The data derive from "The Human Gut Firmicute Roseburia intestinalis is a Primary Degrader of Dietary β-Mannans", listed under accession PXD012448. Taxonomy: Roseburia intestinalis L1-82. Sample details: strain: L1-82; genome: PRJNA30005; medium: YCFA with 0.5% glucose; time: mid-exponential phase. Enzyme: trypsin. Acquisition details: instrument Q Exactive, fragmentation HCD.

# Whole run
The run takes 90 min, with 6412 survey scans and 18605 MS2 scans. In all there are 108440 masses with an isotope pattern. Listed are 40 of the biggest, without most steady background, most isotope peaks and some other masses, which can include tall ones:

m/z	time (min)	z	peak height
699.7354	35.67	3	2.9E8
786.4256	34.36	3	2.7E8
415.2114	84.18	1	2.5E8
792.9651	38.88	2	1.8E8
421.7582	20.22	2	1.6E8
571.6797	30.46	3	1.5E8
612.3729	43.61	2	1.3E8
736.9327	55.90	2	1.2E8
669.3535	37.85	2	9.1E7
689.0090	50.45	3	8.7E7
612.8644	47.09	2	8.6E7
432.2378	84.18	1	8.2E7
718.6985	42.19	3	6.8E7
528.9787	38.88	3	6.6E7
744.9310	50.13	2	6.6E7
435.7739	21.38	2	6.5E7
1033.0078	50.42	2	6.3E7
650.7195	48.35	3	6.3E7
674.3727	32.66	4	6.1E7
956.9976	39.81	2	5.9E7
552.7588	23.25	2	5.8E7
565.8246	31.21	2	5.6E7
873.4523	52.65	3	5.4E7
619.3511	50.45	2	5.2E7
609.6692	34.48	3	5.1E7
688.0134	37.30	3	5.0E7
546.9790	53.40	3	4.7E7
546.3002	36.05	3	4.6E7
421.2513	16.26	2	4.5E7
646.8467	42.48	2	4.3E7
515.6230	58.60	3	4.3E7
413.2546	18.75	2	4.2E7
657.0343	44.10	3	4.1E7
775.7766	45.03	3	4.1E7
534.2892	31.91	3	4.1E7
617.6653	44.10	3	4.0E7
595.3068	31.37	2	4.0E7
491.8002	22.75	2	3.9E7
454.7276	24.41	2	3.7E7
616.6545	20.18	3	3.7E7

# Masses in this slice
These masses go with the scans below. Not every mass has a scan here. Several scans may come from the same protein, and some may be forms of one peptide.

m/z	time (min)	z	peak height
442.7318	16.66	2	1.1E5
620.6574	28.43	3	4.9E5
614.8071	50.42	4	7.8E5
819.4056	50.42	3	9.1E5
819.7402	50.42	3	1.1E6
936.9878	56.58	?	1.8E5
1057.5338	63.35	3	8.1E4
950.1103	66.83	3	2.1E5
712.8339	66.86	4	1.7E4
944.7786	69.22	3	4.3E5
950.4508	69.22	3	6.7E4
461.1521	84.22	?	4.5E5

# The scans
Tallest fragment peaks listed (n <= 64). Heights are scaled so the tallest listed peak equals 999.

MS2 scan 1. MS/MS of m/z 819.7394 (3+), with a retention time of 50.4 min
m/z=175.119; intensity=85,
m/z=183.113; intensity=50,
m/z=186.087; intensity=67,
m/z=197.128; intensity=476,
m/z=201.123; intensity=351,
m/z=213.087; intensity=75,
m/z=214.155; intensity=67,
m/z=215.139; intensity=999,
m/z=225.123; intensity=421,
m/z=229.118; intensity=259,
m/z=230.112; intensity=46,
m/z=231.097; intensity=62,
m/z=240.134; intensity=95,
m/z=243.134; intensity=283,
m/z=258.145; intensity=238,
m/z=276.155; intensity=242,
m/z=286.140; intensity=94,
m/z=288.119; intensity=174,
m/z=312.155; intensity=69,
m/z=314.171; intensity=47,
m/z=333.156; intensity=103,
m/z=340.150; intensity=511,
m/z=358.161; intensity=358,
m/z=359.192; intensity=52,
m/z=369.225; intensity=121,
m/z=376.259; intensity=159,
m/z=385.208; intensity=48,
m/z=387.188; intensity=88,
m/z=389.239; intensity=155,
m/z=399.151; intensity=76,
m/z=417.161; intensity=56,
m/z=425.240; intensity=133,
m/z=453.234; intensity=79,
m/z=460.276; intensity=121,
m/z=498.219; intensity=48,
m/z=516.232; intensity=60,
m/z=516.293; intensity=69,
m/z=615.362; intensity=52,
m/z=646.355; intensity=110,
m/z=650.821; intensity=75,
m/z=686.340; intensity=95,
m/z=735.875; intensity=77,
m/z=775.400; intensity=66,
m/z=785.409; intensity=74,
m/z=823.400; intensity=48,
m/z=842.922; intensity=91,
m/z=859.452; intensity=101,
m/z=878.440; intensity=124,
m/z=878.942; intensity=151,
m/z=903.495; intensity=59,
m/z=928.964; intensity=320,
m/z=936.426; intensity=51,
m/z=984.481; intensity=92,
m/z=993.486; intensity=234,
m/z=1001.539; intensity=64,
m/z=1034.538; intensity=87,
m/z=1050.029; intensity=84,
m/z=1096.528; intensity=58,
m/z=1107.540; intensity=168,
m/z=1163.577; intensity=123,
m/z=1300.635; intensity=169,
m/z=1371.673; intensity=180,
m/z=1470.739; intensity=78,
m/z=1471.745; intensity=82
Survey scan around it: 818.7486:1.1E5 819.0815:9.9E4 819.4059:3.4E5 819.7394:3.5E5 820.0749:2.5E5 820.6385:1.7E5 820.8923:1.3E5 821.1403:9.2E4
ID: ELDLETADVVAHEMKEWAIEK selected as M+1, probability 99%
Protein: Glutamate--ammonia ligase, catalytic domain protein (glnA, C7G5D7)
What each peak is: [(201.123, "internal-LD-CO"), (213.087, "internal-ET-H2O"), (215.139, "a2"), (225.123, "b2-H2O"), (229.118, "internal-LD"), (231.097, "internal-ET"), (243.134, "b2"), (258.145, "y2-H2O"), (276.155, "y2"), (286.140, "internal-ADV"), (288.119, "internal-TAD"), (314.171, "internal-DVV"), (340.150, "b3-H2O"), (358.161, "b3"), (385.208, "internal-ADVV"), (387.188, "internal-TADV"), (389.239, "y3"), (417.161, "internal-ETAD"), (453.234, "b4-H2O"), (460.276, "y4"), (646.355, "y5"), (650.821, "y10++"), (686.340, "y11++"), (735.875, "y12++"), (775.400, "y6"), (785.409, "y13++"), (842.922, "y14++"), (878.440, "y15++"), (878.942, "y15++ isotope"), (903.495, "y7"), (928.964, "y16++"), (984.481, "y17-H2O++"), (993.486, "y17++"), (1034.538, "y8"), (1050.029, "y18++"), (1107.540, "y19++"), (1163.577, "y9"), (1300.635, "y10"), (1371.673, "y11"), (1470.739, "y12"), (1471.745, "y12 isotope")]

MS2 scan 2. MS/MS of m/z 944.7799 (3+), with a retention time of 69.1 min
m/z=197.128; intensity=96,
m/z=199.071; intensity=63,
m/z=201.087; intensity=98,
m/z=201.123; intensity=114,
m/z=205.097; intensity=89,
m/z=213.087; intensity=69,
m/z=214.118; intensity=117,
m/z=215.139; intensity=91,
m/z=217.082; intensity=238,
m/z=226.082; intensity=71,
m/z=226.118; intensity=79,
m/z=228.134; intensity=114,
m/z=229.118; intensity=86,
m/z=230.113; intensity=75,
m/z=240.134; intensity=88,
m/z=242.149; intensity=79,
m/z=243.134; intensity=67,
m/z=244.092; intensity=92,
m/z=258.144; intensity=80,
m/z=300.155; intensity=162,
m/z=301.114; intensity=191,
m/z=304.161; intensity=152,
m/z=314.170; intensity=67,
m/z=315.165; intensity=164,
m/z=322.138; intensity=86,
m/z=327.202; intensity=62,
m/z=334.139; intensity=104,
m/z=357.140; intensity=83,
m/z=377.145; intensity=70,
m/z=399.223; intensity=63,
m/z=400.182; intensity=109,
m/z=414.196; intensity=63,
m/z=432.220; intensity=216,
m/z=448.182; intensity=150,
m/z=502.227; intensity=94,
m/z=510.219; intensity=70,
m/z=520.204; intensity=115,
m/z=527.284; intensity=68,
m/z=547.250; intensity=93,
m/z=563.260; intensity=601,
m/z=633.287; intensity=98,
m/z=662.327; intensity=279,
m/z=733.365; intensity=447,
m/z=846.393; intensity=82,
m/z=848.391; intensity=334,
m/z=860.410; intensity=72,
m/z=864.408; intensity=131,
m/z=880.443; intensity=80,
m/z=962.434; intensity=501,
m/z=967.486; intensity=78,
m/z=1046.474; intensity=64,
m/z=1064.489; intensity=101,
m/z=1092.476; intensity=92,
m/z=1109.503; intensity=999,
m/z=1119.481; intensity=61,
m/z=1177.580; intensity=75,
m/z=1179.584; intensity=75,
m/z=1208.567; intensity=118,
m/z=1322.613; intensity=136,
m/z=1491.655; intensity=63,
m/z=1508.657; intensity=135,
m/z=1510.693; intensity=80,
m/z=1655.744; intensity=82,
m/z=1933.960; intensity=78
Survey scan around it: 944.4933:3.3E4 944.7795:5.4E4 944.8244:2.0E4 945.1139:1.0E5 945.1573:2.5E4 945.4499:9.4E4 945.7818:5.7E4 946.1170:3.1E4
ID: SETGYLNVAEIFGENVFNDAVMQER, probability 99%
Protein: Glutamate--ammonia ligase, catalytic domain protein (glnA, C7G5D7)
What each peak is: [(199.071, "b2-H2O"), (201.087, "internal-AE"), (205.097, "internal-FG"), (214.118, "internal-NV"), (215.139, "internal-EI-CO"), (217.082, "b2"), (226.082, "internal-EN-H2O"), (228.134, "internal-LN"), (243.134, "internal-EI"), (244.092, "internal-EN"), (300.155, "internal-VAE"), (301.114, "internal-GEN"), (304.161, "y2"), (314.170, "internal-AEI"), (322.138, "internal-TGY"), (327.202, "internal-LNV"), (334.139, "internal-FGE"), (357.140, "b4-H2O"), (377.145, "internal-FND"), (400.182, "internal-GENV"), (414.196, "internal-NVAE"), (432.220, "y3"), (448.182, "internal-FGEN"), (520.204, "b5-H2O"), (563.260, "y4"), (633.287, "b6-H2O"), (662.327, "y5"), (733.365, "y6"), (846.393, "b8-H2O"), (848.391, "y7"), (864.408, "b8"), (962.434, "y8"), (1046.474, "b10-H2O"), (1064.489, "b10"), (1092.476, "y9-NH3"), (1109.503, "y9"), (1177.580, "b11"), (1208.567, "y10"), (1322.613, "y11"), (1491.655, "y13-NH3"), (1510.693, "b14"), (1655.744, "y14")]

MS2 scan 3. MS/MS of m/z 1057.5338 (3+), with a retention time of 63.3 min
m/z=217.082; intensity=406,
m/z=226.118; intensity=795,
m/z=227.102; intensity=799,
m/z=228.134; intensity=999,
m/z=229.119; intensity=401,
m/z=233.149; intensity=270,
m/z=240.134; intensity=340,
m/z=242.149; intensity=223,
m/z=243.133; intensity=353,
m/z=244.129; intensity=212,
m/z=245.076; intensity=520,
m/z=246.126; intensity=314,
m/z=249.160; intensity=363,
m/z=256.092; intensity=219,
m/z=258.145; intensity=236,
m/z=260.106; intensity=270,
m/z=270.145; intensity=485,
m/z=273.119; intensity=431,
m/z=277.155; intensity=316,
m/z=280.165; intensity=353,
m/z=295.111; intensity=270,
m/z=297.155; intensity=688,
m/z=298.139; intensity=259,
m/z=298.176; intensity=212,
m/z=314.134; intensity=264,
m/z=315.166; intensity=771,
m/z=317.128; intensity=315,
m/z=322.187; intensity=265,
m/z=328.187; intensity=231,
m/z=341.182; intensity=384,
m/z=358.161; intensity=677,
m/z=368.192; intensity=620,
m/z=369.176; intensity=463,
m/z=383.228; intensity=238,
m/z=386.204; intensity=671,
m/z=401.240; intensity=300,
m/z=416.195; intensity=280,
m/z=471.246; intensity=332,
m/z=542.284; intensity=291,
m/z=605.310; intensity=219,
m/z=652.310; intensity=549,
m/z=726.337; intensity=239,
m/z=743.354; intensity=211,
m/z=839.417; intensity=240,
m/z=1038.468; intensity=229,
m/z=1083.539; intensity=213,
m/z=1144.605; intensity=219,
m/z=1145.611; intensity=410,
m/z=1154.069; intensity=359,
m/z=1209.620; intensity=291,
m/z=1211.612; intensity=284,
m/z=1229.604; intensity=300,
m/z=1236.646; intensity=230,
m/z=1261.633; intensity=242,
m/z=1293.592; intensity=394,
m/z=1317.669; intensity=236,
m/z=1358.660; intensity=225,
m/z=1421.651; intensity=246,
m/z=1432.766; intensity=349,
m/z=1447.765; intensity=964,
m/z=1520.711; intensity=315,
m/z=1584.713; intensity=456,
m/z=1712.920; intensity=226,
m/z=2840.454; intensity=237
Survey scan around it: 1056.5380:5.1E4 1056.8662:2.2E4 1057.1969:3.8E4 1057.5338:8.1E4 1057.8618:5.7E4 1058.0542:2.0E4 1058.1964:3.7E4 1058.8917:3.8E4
ID: SETGYLNVAEIFGENVFNDAVMQERLPK, probability 50% or LNSAIDELLADGTVKEISEKYFGMDVSQP selected as M+1, probability 15%
Different peptides fit this precursor.
Protein: Glutamate--ammonia ligase, catalytic domain protein (glnA, C7G5D7), if the peptide is right
What each peak is for the leading candidate: [(217.082, "b2"), (1154.069, "y20++"), (1447.765, "y12")]

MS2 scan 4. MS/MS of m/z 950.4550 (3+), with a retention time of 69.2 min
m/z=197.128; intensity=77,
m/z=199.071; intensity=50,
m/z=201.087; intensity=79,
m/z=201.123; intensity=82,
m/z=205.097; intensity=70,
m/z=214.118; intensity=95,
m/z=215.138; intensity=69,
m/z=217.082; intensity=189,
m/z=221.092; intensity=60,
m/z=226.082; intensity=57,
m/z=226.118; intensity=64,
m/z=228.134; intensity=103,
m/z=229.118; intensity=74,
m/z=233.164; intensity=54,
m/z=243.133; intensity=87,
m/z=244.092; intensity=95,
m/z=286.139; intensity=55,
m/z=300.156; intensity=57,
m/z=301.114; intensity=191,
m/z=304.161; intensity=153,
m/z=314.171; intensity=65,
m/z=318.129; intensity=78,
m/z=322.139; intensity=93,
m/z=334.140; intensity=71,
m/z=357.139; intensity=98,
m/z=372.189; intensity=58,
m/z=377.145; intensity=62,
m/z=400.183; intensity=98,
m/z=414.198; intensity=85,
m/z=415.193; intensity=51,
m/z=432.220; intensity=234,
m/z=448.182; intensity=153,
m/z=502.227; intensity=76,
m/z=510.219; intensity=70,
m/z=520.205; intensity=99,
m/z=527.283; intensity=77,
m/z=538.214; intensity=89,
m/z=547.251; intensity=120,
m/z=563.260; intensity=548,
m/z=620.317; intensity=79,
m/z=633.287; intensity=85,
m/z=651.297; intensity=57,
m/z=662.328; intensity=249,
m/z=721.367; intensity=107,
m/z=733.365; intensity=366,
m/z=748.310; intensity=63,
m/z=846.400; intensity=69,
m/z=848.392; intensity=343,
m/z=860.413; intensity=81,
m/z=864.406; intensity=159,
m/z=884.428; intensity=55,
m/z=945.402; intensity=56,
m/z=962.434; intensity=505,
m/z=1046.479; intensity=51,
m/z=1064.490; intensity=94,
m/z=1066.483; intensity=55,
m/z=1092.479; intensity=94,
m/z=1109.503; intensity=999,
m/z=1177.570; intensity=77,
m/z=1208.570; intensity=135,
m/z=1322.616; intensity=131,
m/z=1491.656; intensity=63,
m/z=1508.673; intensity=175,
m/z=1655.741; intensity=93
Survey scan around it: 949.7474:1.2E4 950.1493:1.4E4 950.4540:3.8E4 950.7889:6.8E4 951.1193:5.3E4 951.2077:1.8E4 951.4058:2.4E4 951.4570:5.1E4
ID: SETGYLNVAEIFGENVFNDAVM[Oxidation]QER selected as M+1, probability 75% or SETGYLNVAEIFGEN[Deamidated]VFNDAVM[Oxidation]QER, probability 5% or SETGYLNVAEIFGENVFN[Deamidated]DAVM[Oxidation]QER, probability 5%
The extra dalton could be deamidation or an isotope peak.
Protein: Glutamate--ammonia ligase, catalytic domain protein (glnA, C7G5D7)
What each peak is for the leading candidate: [(199.071, "b2-H2O"), (217.082, "b2"), (286.139, "internal-DAV"), (300.156, "internal-VAE"), (301.114, "internal-GEN"), (304.161, "y2"), (314.171, "internal-AEI"), (318.129, "b3"), (322.139, "internal-TGY"), (334.140, "internal-FGE"), (357.139, "b4-H2O"), (377.145, "internal-FND"), (400.183, "internal-GENV"), (414.198, "internal-NVAE"), (415.193, "y3-NH3"), (432.220, "y3"), (448.182, "internal-FGEN"), (510.219, "a5"), (520.205, "b5-H2O"), (538.214, "b5"), (633.287, "b6-H2O"), (651.297, "b6"), (748.310, "b7-NH3"), (846.400, "b8-H2O"), (864.406, "b8"), (1046.479, "b10-H2O"), (1064.490, "b10"), (1177.570, "b11")]

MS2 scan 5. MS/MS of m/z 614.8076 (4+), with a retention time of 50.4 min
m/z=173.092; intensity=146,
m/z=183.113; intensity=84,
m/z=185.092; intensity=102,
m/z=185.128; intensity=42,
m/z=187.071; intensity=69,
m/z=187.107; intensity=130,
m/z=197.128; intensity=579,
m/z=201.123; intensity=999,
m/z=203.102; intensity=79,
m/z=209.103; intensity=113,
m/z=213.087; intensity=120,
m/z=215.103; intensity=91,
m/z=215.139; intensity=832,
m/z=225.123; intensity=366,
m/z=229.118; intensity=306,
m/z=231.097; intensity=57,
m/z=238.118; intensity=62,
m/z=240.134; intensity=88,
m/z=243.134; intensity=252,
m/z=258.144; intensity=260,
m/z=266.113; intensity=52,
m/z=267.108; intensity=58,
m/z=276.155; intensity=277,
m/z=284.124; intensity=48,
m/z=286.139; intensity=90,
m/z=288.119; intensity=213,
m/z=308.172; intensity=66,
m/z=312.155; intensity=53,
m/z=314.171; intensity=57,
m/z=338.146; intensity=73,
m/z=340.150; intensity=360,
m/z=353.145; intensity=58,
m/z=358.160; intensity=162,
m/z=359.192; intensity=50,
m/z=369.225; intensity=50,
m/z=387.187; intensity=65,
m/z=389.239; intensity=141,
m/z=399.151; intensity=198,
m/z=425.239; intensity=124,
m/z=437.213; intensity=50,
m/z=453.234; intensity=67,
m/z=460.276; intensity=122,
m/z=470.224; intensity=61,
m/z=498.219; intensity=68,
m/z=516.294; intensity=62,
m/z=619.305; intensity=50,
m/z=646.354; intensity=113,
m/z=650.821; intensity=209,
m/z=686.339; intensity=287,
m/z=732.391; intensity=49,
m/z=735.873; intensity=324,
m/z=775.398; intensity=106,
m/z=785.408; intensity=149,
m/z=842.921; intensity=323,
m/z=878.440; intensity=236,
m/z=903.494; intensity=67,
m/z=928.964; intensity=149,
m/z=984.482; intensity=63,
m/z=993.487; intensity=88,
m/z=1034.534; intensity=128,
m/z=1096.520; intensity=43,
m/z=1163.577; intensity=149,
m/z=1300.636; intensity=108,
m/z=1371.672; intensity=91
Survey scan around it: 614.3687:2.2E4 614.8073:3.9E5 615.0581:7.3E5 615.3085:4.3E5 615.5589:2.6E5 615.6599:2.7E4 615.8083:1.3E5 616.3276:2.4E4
ID: ELDLETADVVAHEMKEWAIEK, probability 99%
Protein: Glutamate--ammonia ligase, catalytic domain protein (glnA, C7G5D7)
What each peak is: [(173.092, "internal-TA"), (185.128, "internal-AI"), (187.071, "internal-AD"), (187.107, "internal-DV-CO"), (201.123, "internal-LD-CO"), (203.102, "internal-ET-CO"), (209.103, "internal-AH"), (213.087, "internal-ET-H2O"), (215.103, "internal-DV"), (215.139, "a2"), (225.123, "b2-H2O"), (229.118, "internal-LD"), (231.097, "internal-ET"), (243.134, "b2"), (258.144, "y2-H2O"), (267.108, "internal-HE"), (276.155, "y2"), (286.139, "internal-ADV"), (288.119, "internal-TAD"), (308.172, "internal-VAH"), (314.171, "internal-DVV"), (338.146, "internal-AHE"), (340.150, "b3-H2O"), (358.160, "b3"), (387.187, "internal-TADV"), (389.239, "y3"), (437.213, "internal-VAHE"), (453.234, "b4-H2O"), (460.276, "y4"), (646.354, "y5"), (650.821, "y10++"), (686.339, "y11++"), (735.873, "y12++"), (775.398, "y6"), (785.408, "y13++"), (842.921, "y14++"), (878.440, "y15++"), (903.494, "y7"), (928.964, "y16++"), (984.482, "y17-H2O++"), (993.487, "y17++"), (1034.534, "y8"), (1163.577, "y9"), (1300.636, "y10"), (1371.672, "y11")]

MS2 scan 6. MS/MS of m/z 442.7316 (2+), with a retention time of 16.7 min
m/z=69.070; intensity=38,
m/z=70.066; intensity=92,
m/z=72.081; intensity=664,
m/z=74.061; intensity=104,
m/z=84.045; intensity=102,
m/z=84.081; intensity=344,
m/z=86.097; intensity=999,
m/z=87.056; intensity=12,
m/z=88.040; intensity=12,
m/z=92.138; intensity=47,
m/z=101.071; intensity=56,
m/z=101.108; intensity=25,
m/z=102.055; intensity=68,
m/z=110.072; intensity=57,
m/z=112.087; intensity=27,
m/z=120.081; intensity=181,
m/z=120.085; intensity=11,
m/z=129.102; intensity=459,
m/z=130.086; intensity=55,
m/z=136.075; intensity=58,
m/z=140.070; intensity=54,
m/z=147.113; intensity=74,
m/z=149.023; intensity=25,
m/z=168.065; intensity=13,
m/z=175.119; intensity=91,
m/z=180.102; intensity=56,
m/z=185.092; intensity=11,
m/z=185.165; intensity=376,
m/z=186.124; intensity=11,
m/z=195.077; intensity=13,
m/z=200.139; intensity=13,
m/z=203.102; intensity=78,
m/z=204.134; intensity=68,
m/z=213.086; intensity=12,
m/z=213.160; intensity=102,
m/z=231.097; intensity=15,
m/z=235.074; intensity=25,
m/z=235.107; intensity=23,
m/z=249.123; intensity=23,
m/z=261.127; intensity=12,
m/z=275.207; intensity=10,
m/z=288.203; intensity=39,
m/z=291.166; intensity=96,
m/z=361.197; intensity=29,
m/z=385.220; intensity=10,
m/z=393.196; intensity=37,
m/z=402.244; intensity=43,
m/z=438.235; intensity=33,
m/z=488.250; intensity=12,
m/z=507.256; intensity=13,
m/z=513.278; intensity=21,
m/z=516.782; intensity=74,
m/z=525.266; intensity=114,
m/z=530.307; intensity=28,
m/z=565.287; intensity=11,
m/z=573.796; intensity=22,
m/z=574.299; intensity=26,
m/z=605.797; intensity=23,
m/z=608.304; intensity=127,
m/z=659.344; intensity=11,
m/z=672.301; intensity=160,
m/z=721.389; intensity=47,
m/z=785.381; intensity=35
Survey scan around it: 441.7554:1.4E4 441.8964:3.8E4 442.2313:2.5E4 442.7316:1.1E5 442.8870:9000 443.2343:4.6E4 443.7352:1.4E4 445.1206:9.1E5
ID: VLM[Oxidation]SFSGK, probability 99%
Protein: Glutamate--ammonia ligase, catalytic domain protein (glnA, C7G5D7)
What each peak is: [(72.081, "V immonium"), (84.081, "K-NH3 immonium"), (86.097, "L/I immonium"), (101.108, "K immonium"), (120.081, "F immonium"), (129.102, "y1-H2O"), (130.086, "y1-NH3"), (147.113, "y1"), (185.165, "a2"), (186.124, "y2-H2O"), (204.134, "y2"), (213.160, "b2"), (235.074, "internal-M[Oxidation]S"), (235.107, "internal-SF"), (261.127, "internal-LM[Oxidation]"), (291.166, "y3"), (361.197, "y7-CH4SO++"), (393.196, "y7++"), (438.235, "y4"), (507.256, "y5-H2O"), (525.266, "y5"), (608.304, "y6-CH4SO"), (672.301, "y6"), (721.389, "y7-CH4SO"), (785.381, "y7")]

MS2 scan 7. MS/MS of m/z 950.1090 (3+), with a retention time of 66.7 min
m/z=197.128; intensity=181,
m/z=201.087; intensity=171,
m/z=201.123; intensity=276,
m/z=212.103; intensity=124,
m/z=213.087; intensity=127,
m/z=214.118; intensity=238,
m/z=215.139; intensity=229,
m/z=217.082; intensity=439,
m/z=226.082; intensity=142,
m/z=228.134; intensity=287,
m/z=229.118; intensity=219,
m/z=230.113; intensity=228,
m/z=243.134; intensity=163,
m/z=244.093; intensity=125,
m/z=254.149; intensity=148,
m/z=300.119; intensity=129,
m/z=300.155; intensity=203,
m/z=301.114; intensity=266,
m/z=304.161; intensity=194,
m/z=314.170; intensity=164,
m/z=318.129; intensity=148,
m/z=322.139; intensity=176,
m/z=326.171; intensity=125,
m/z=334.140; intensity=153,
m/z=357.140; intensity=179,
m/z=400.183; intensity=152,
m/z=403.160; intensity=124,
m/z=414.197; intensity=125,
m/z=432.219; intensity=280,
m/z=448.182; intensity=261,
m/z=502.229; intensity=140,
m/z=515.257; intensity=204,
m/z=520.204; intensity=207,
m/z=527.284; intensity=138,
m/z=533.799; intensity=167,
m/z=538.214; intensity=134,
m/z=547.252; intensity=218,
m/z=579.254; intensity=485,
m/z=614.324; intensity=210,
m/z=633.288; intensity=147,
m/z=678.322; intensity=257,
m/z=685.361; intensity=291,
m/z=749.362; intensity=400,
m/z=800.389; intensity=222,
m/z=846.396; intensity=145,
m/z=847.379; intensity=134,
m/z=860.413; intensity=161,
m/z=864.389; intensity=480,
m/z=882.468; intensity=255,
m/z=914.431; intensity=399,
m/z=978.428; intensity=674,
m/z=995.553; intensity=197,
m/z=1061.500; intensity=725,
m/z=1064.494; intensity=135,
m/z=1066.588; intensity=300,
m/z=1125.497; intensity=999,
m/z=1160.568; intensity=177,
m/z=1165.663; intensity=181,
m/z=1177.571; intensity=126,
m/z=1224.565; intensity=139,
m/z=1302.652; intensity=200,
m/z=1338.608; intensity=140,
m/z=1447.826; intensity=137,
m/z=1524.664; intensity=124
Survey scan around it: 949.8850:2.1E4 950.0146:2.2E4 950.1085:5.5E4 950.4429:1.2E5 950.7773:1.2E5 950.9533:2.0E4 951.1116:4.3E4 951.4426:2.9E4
Against scan 2, the neutral mass is about 15.99 Da heavier. Recurring here: that scan's b2, b10, b11, y2 and y3. Shifted by that mass: scan 2's y4 to 579.254, y5 to 678.322, y6 to 749.362, y7 to 864.389, y8 to 978.428.
ID: SETGYLNVAEIFGENVFNDAVM[Oxidation]QER, probability 99%
Protein: Glutamate--ammonia ligase, catalytic domain protein (glnA, C7G5D7)
What each peak is: [(201.087, "internal-AE"), (214.118, "internal-NV"), (215.139, "internal-EI-CO"), (217.082, "b2"), (226.082, "internal-EN-H2O"), (228.134, "internal-LN"), (243.134, "internal-EI"), (244.093, "internal-EN"), (300.119, "b3-H2O"), (300.155, "internal-VAE"), (301.114, "internal-GEN"), (304.161, "y2"), (314.170, "internal-AEI"), (318.129, "b3"), (322.139, "internal-TGY"), (334.140, "internal-FGE"), (357.140, "b4-H2O"), (400.183, "internal-GENV"), (414.197, "internal-NVAE"), (432.219, "y3"), (448.182, "internal-FGEN"), (515.257, "y4-CH4SO"), (520.204, "b5-H2O"), (538.214, "b5"), (579.254, "y4"), (614.324, "y5-CH4SO"), (633.288, "b6-H2O"), (678.322, "y5"), (685.361, "y6-CH4SO"), (749.362, "y6"), (800.389, "y7-CH4SO"), (846.396, "b8-H2O"), (847.379, "b8-NH3"), (864.389, "y7"), (914.431, "y8-CH4SO"), (978.428, "y8"), (1061.500, "y9-CH4SO"), (1064.494, "b10"), (1125.497, "y9"), (1160.568, "y10-CH4SO"), (1177.571, "b11"), (1224.565, "y10"), (1338.608, "y11"), (1524.664, "y13")]

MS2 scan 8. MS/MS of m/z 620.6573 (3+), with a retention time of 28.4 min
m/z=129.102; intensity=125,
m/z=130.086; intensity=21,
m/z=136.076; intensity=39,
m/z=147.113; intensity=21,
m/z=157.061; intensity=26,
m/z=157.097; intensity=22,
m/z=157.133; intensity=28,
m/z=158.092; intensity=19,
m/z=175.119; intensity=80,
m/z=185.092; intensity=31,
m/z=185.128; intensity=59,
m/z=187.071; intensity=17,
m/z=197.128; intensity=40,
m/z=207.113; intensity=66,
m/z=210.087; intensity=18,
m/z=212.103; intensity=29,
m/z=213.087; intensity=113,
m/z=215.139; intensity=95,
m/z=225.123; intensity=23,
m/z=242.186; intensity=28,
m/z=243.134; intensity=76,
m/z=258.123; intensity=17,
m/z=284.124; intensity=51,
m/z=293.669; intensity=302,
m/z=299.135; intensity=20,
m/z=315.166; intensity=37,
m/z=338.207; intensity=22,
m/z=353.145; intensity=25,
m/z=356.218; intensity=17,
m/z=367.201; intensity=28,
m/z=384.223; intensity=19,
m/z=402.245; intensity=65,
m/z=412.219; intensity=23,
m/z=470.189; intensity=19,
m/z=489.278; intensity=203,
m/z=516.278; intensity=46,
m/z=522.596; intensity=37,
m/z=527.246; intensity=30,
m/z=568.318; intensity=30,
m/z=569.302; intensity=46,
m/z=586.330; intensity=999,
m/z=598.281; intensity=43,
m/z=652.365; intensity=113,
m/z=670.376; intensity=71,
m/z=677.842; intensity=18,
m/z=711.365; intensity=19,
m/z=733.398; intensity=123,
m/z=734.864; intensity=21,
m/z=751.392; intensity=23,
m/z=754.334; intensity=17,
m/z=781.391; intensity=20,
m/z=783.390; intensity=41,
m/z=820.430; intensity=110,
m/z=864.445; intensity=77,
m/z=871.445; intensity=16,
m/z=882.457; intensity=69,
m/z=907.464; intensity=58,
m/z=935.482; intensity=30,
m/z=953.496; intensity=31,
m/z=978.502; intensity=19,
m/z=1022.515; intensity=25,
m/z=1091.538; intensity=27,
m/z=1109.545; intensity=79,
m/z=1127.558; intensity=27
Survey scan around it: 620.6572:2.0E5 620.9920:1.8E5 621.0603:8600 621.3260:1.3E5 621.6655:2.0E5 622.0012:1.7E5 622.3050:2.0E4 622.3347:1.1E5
ID: ELIKGEPDASSFPSGGLR, probability 99%
Protein: Glutamate--ammonia ligase, catalytic domain protein (glnA, C7G5D7)
What each peak is: [(157.097, "internal-PS-CO"), (158.092, "y1-NH3"), (175.119, "y1"), (185.092, "internal-PS"), (187.071, "internal-GE"), (213.087, "internal-PD"), (215.139, "a2"), (225.123, "b2-H2O"), (242.186, "internal-IK"), (243.134, "b2"), (284.124, "internal-GEP"), (293.669, "y6++"), (299.135, "internal-PSGG"), (315.166, "internal-KGE"), (338.207, "b3-H2O"), (356.218, "b3"), (367.201, "y7++"), (384.223, "b7++"), (402.245, "y4"), (412.219, "internal-KGEP"), (489.278, "y5"), (568.318, "y6-H2O"), (569.302, "y6-NH3"), (586.330, "y6"), (652.365, "b6-H2O"), (670.376, "b6"), (733.398, "y7"), (820.430, "y8"), (864.445, "b8-H2O"), (882.457, "b8"), (907.464, "y9"), (935.482, "b9-H2O"), (953.496, "b9"), (978.502, "y10"), (1022.515, "b10-H2O"), (1109.545, "b11-H2O"), (1127.558, "b11")]

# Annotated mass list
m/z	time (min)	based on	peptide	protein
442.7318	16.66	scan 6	VLM[Oxidation]SFSGK	glnA
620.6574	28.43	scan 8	ELIKGEPDASSFPSGGLR	glnA
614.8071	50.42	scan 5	ELDLETADVVAHEMKEWAIEK	glnA
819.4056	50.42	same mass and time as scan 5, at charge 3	ELDLETADVVAHEMKEWAIEK	glnA
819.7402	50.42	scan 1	ELDLETADVVAHEMKEWAIEK selected as M+1	glnA
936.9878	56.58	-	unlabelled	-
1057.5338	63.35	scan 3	SETGYLNVAEIFGENVFNDAVMQERLPK (uncertain)	glnA, if the peptide is right
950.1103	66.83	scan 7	SETGYLNVAEIFGENVFNDAVM[Oxidation]QER	glnA
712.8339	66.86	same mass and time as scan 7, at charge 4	SETGYLNVAEIFGENVFNDAVM[Oxidation]QER	glnA
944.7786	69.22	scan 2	SETGYLNVAEIFGENVFNDAVMQER	glnA
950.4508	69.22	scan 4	SETGYLNVAEIFGENVFNDAVM[Oxidation]QER selected as M+1 (uncertain)	glnA
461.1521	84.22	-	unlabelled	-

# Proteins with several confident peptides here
- Scans 1, 2, 4, 5, 6, 7 and 8: 4 peptides of Glutamate--ammonia ligase, catalytic domain protein (glnA, C7G5D7). These scans cover residues 2-26, 44-64 and 97-122 of its 706 residues. Scan 3 may belong here too.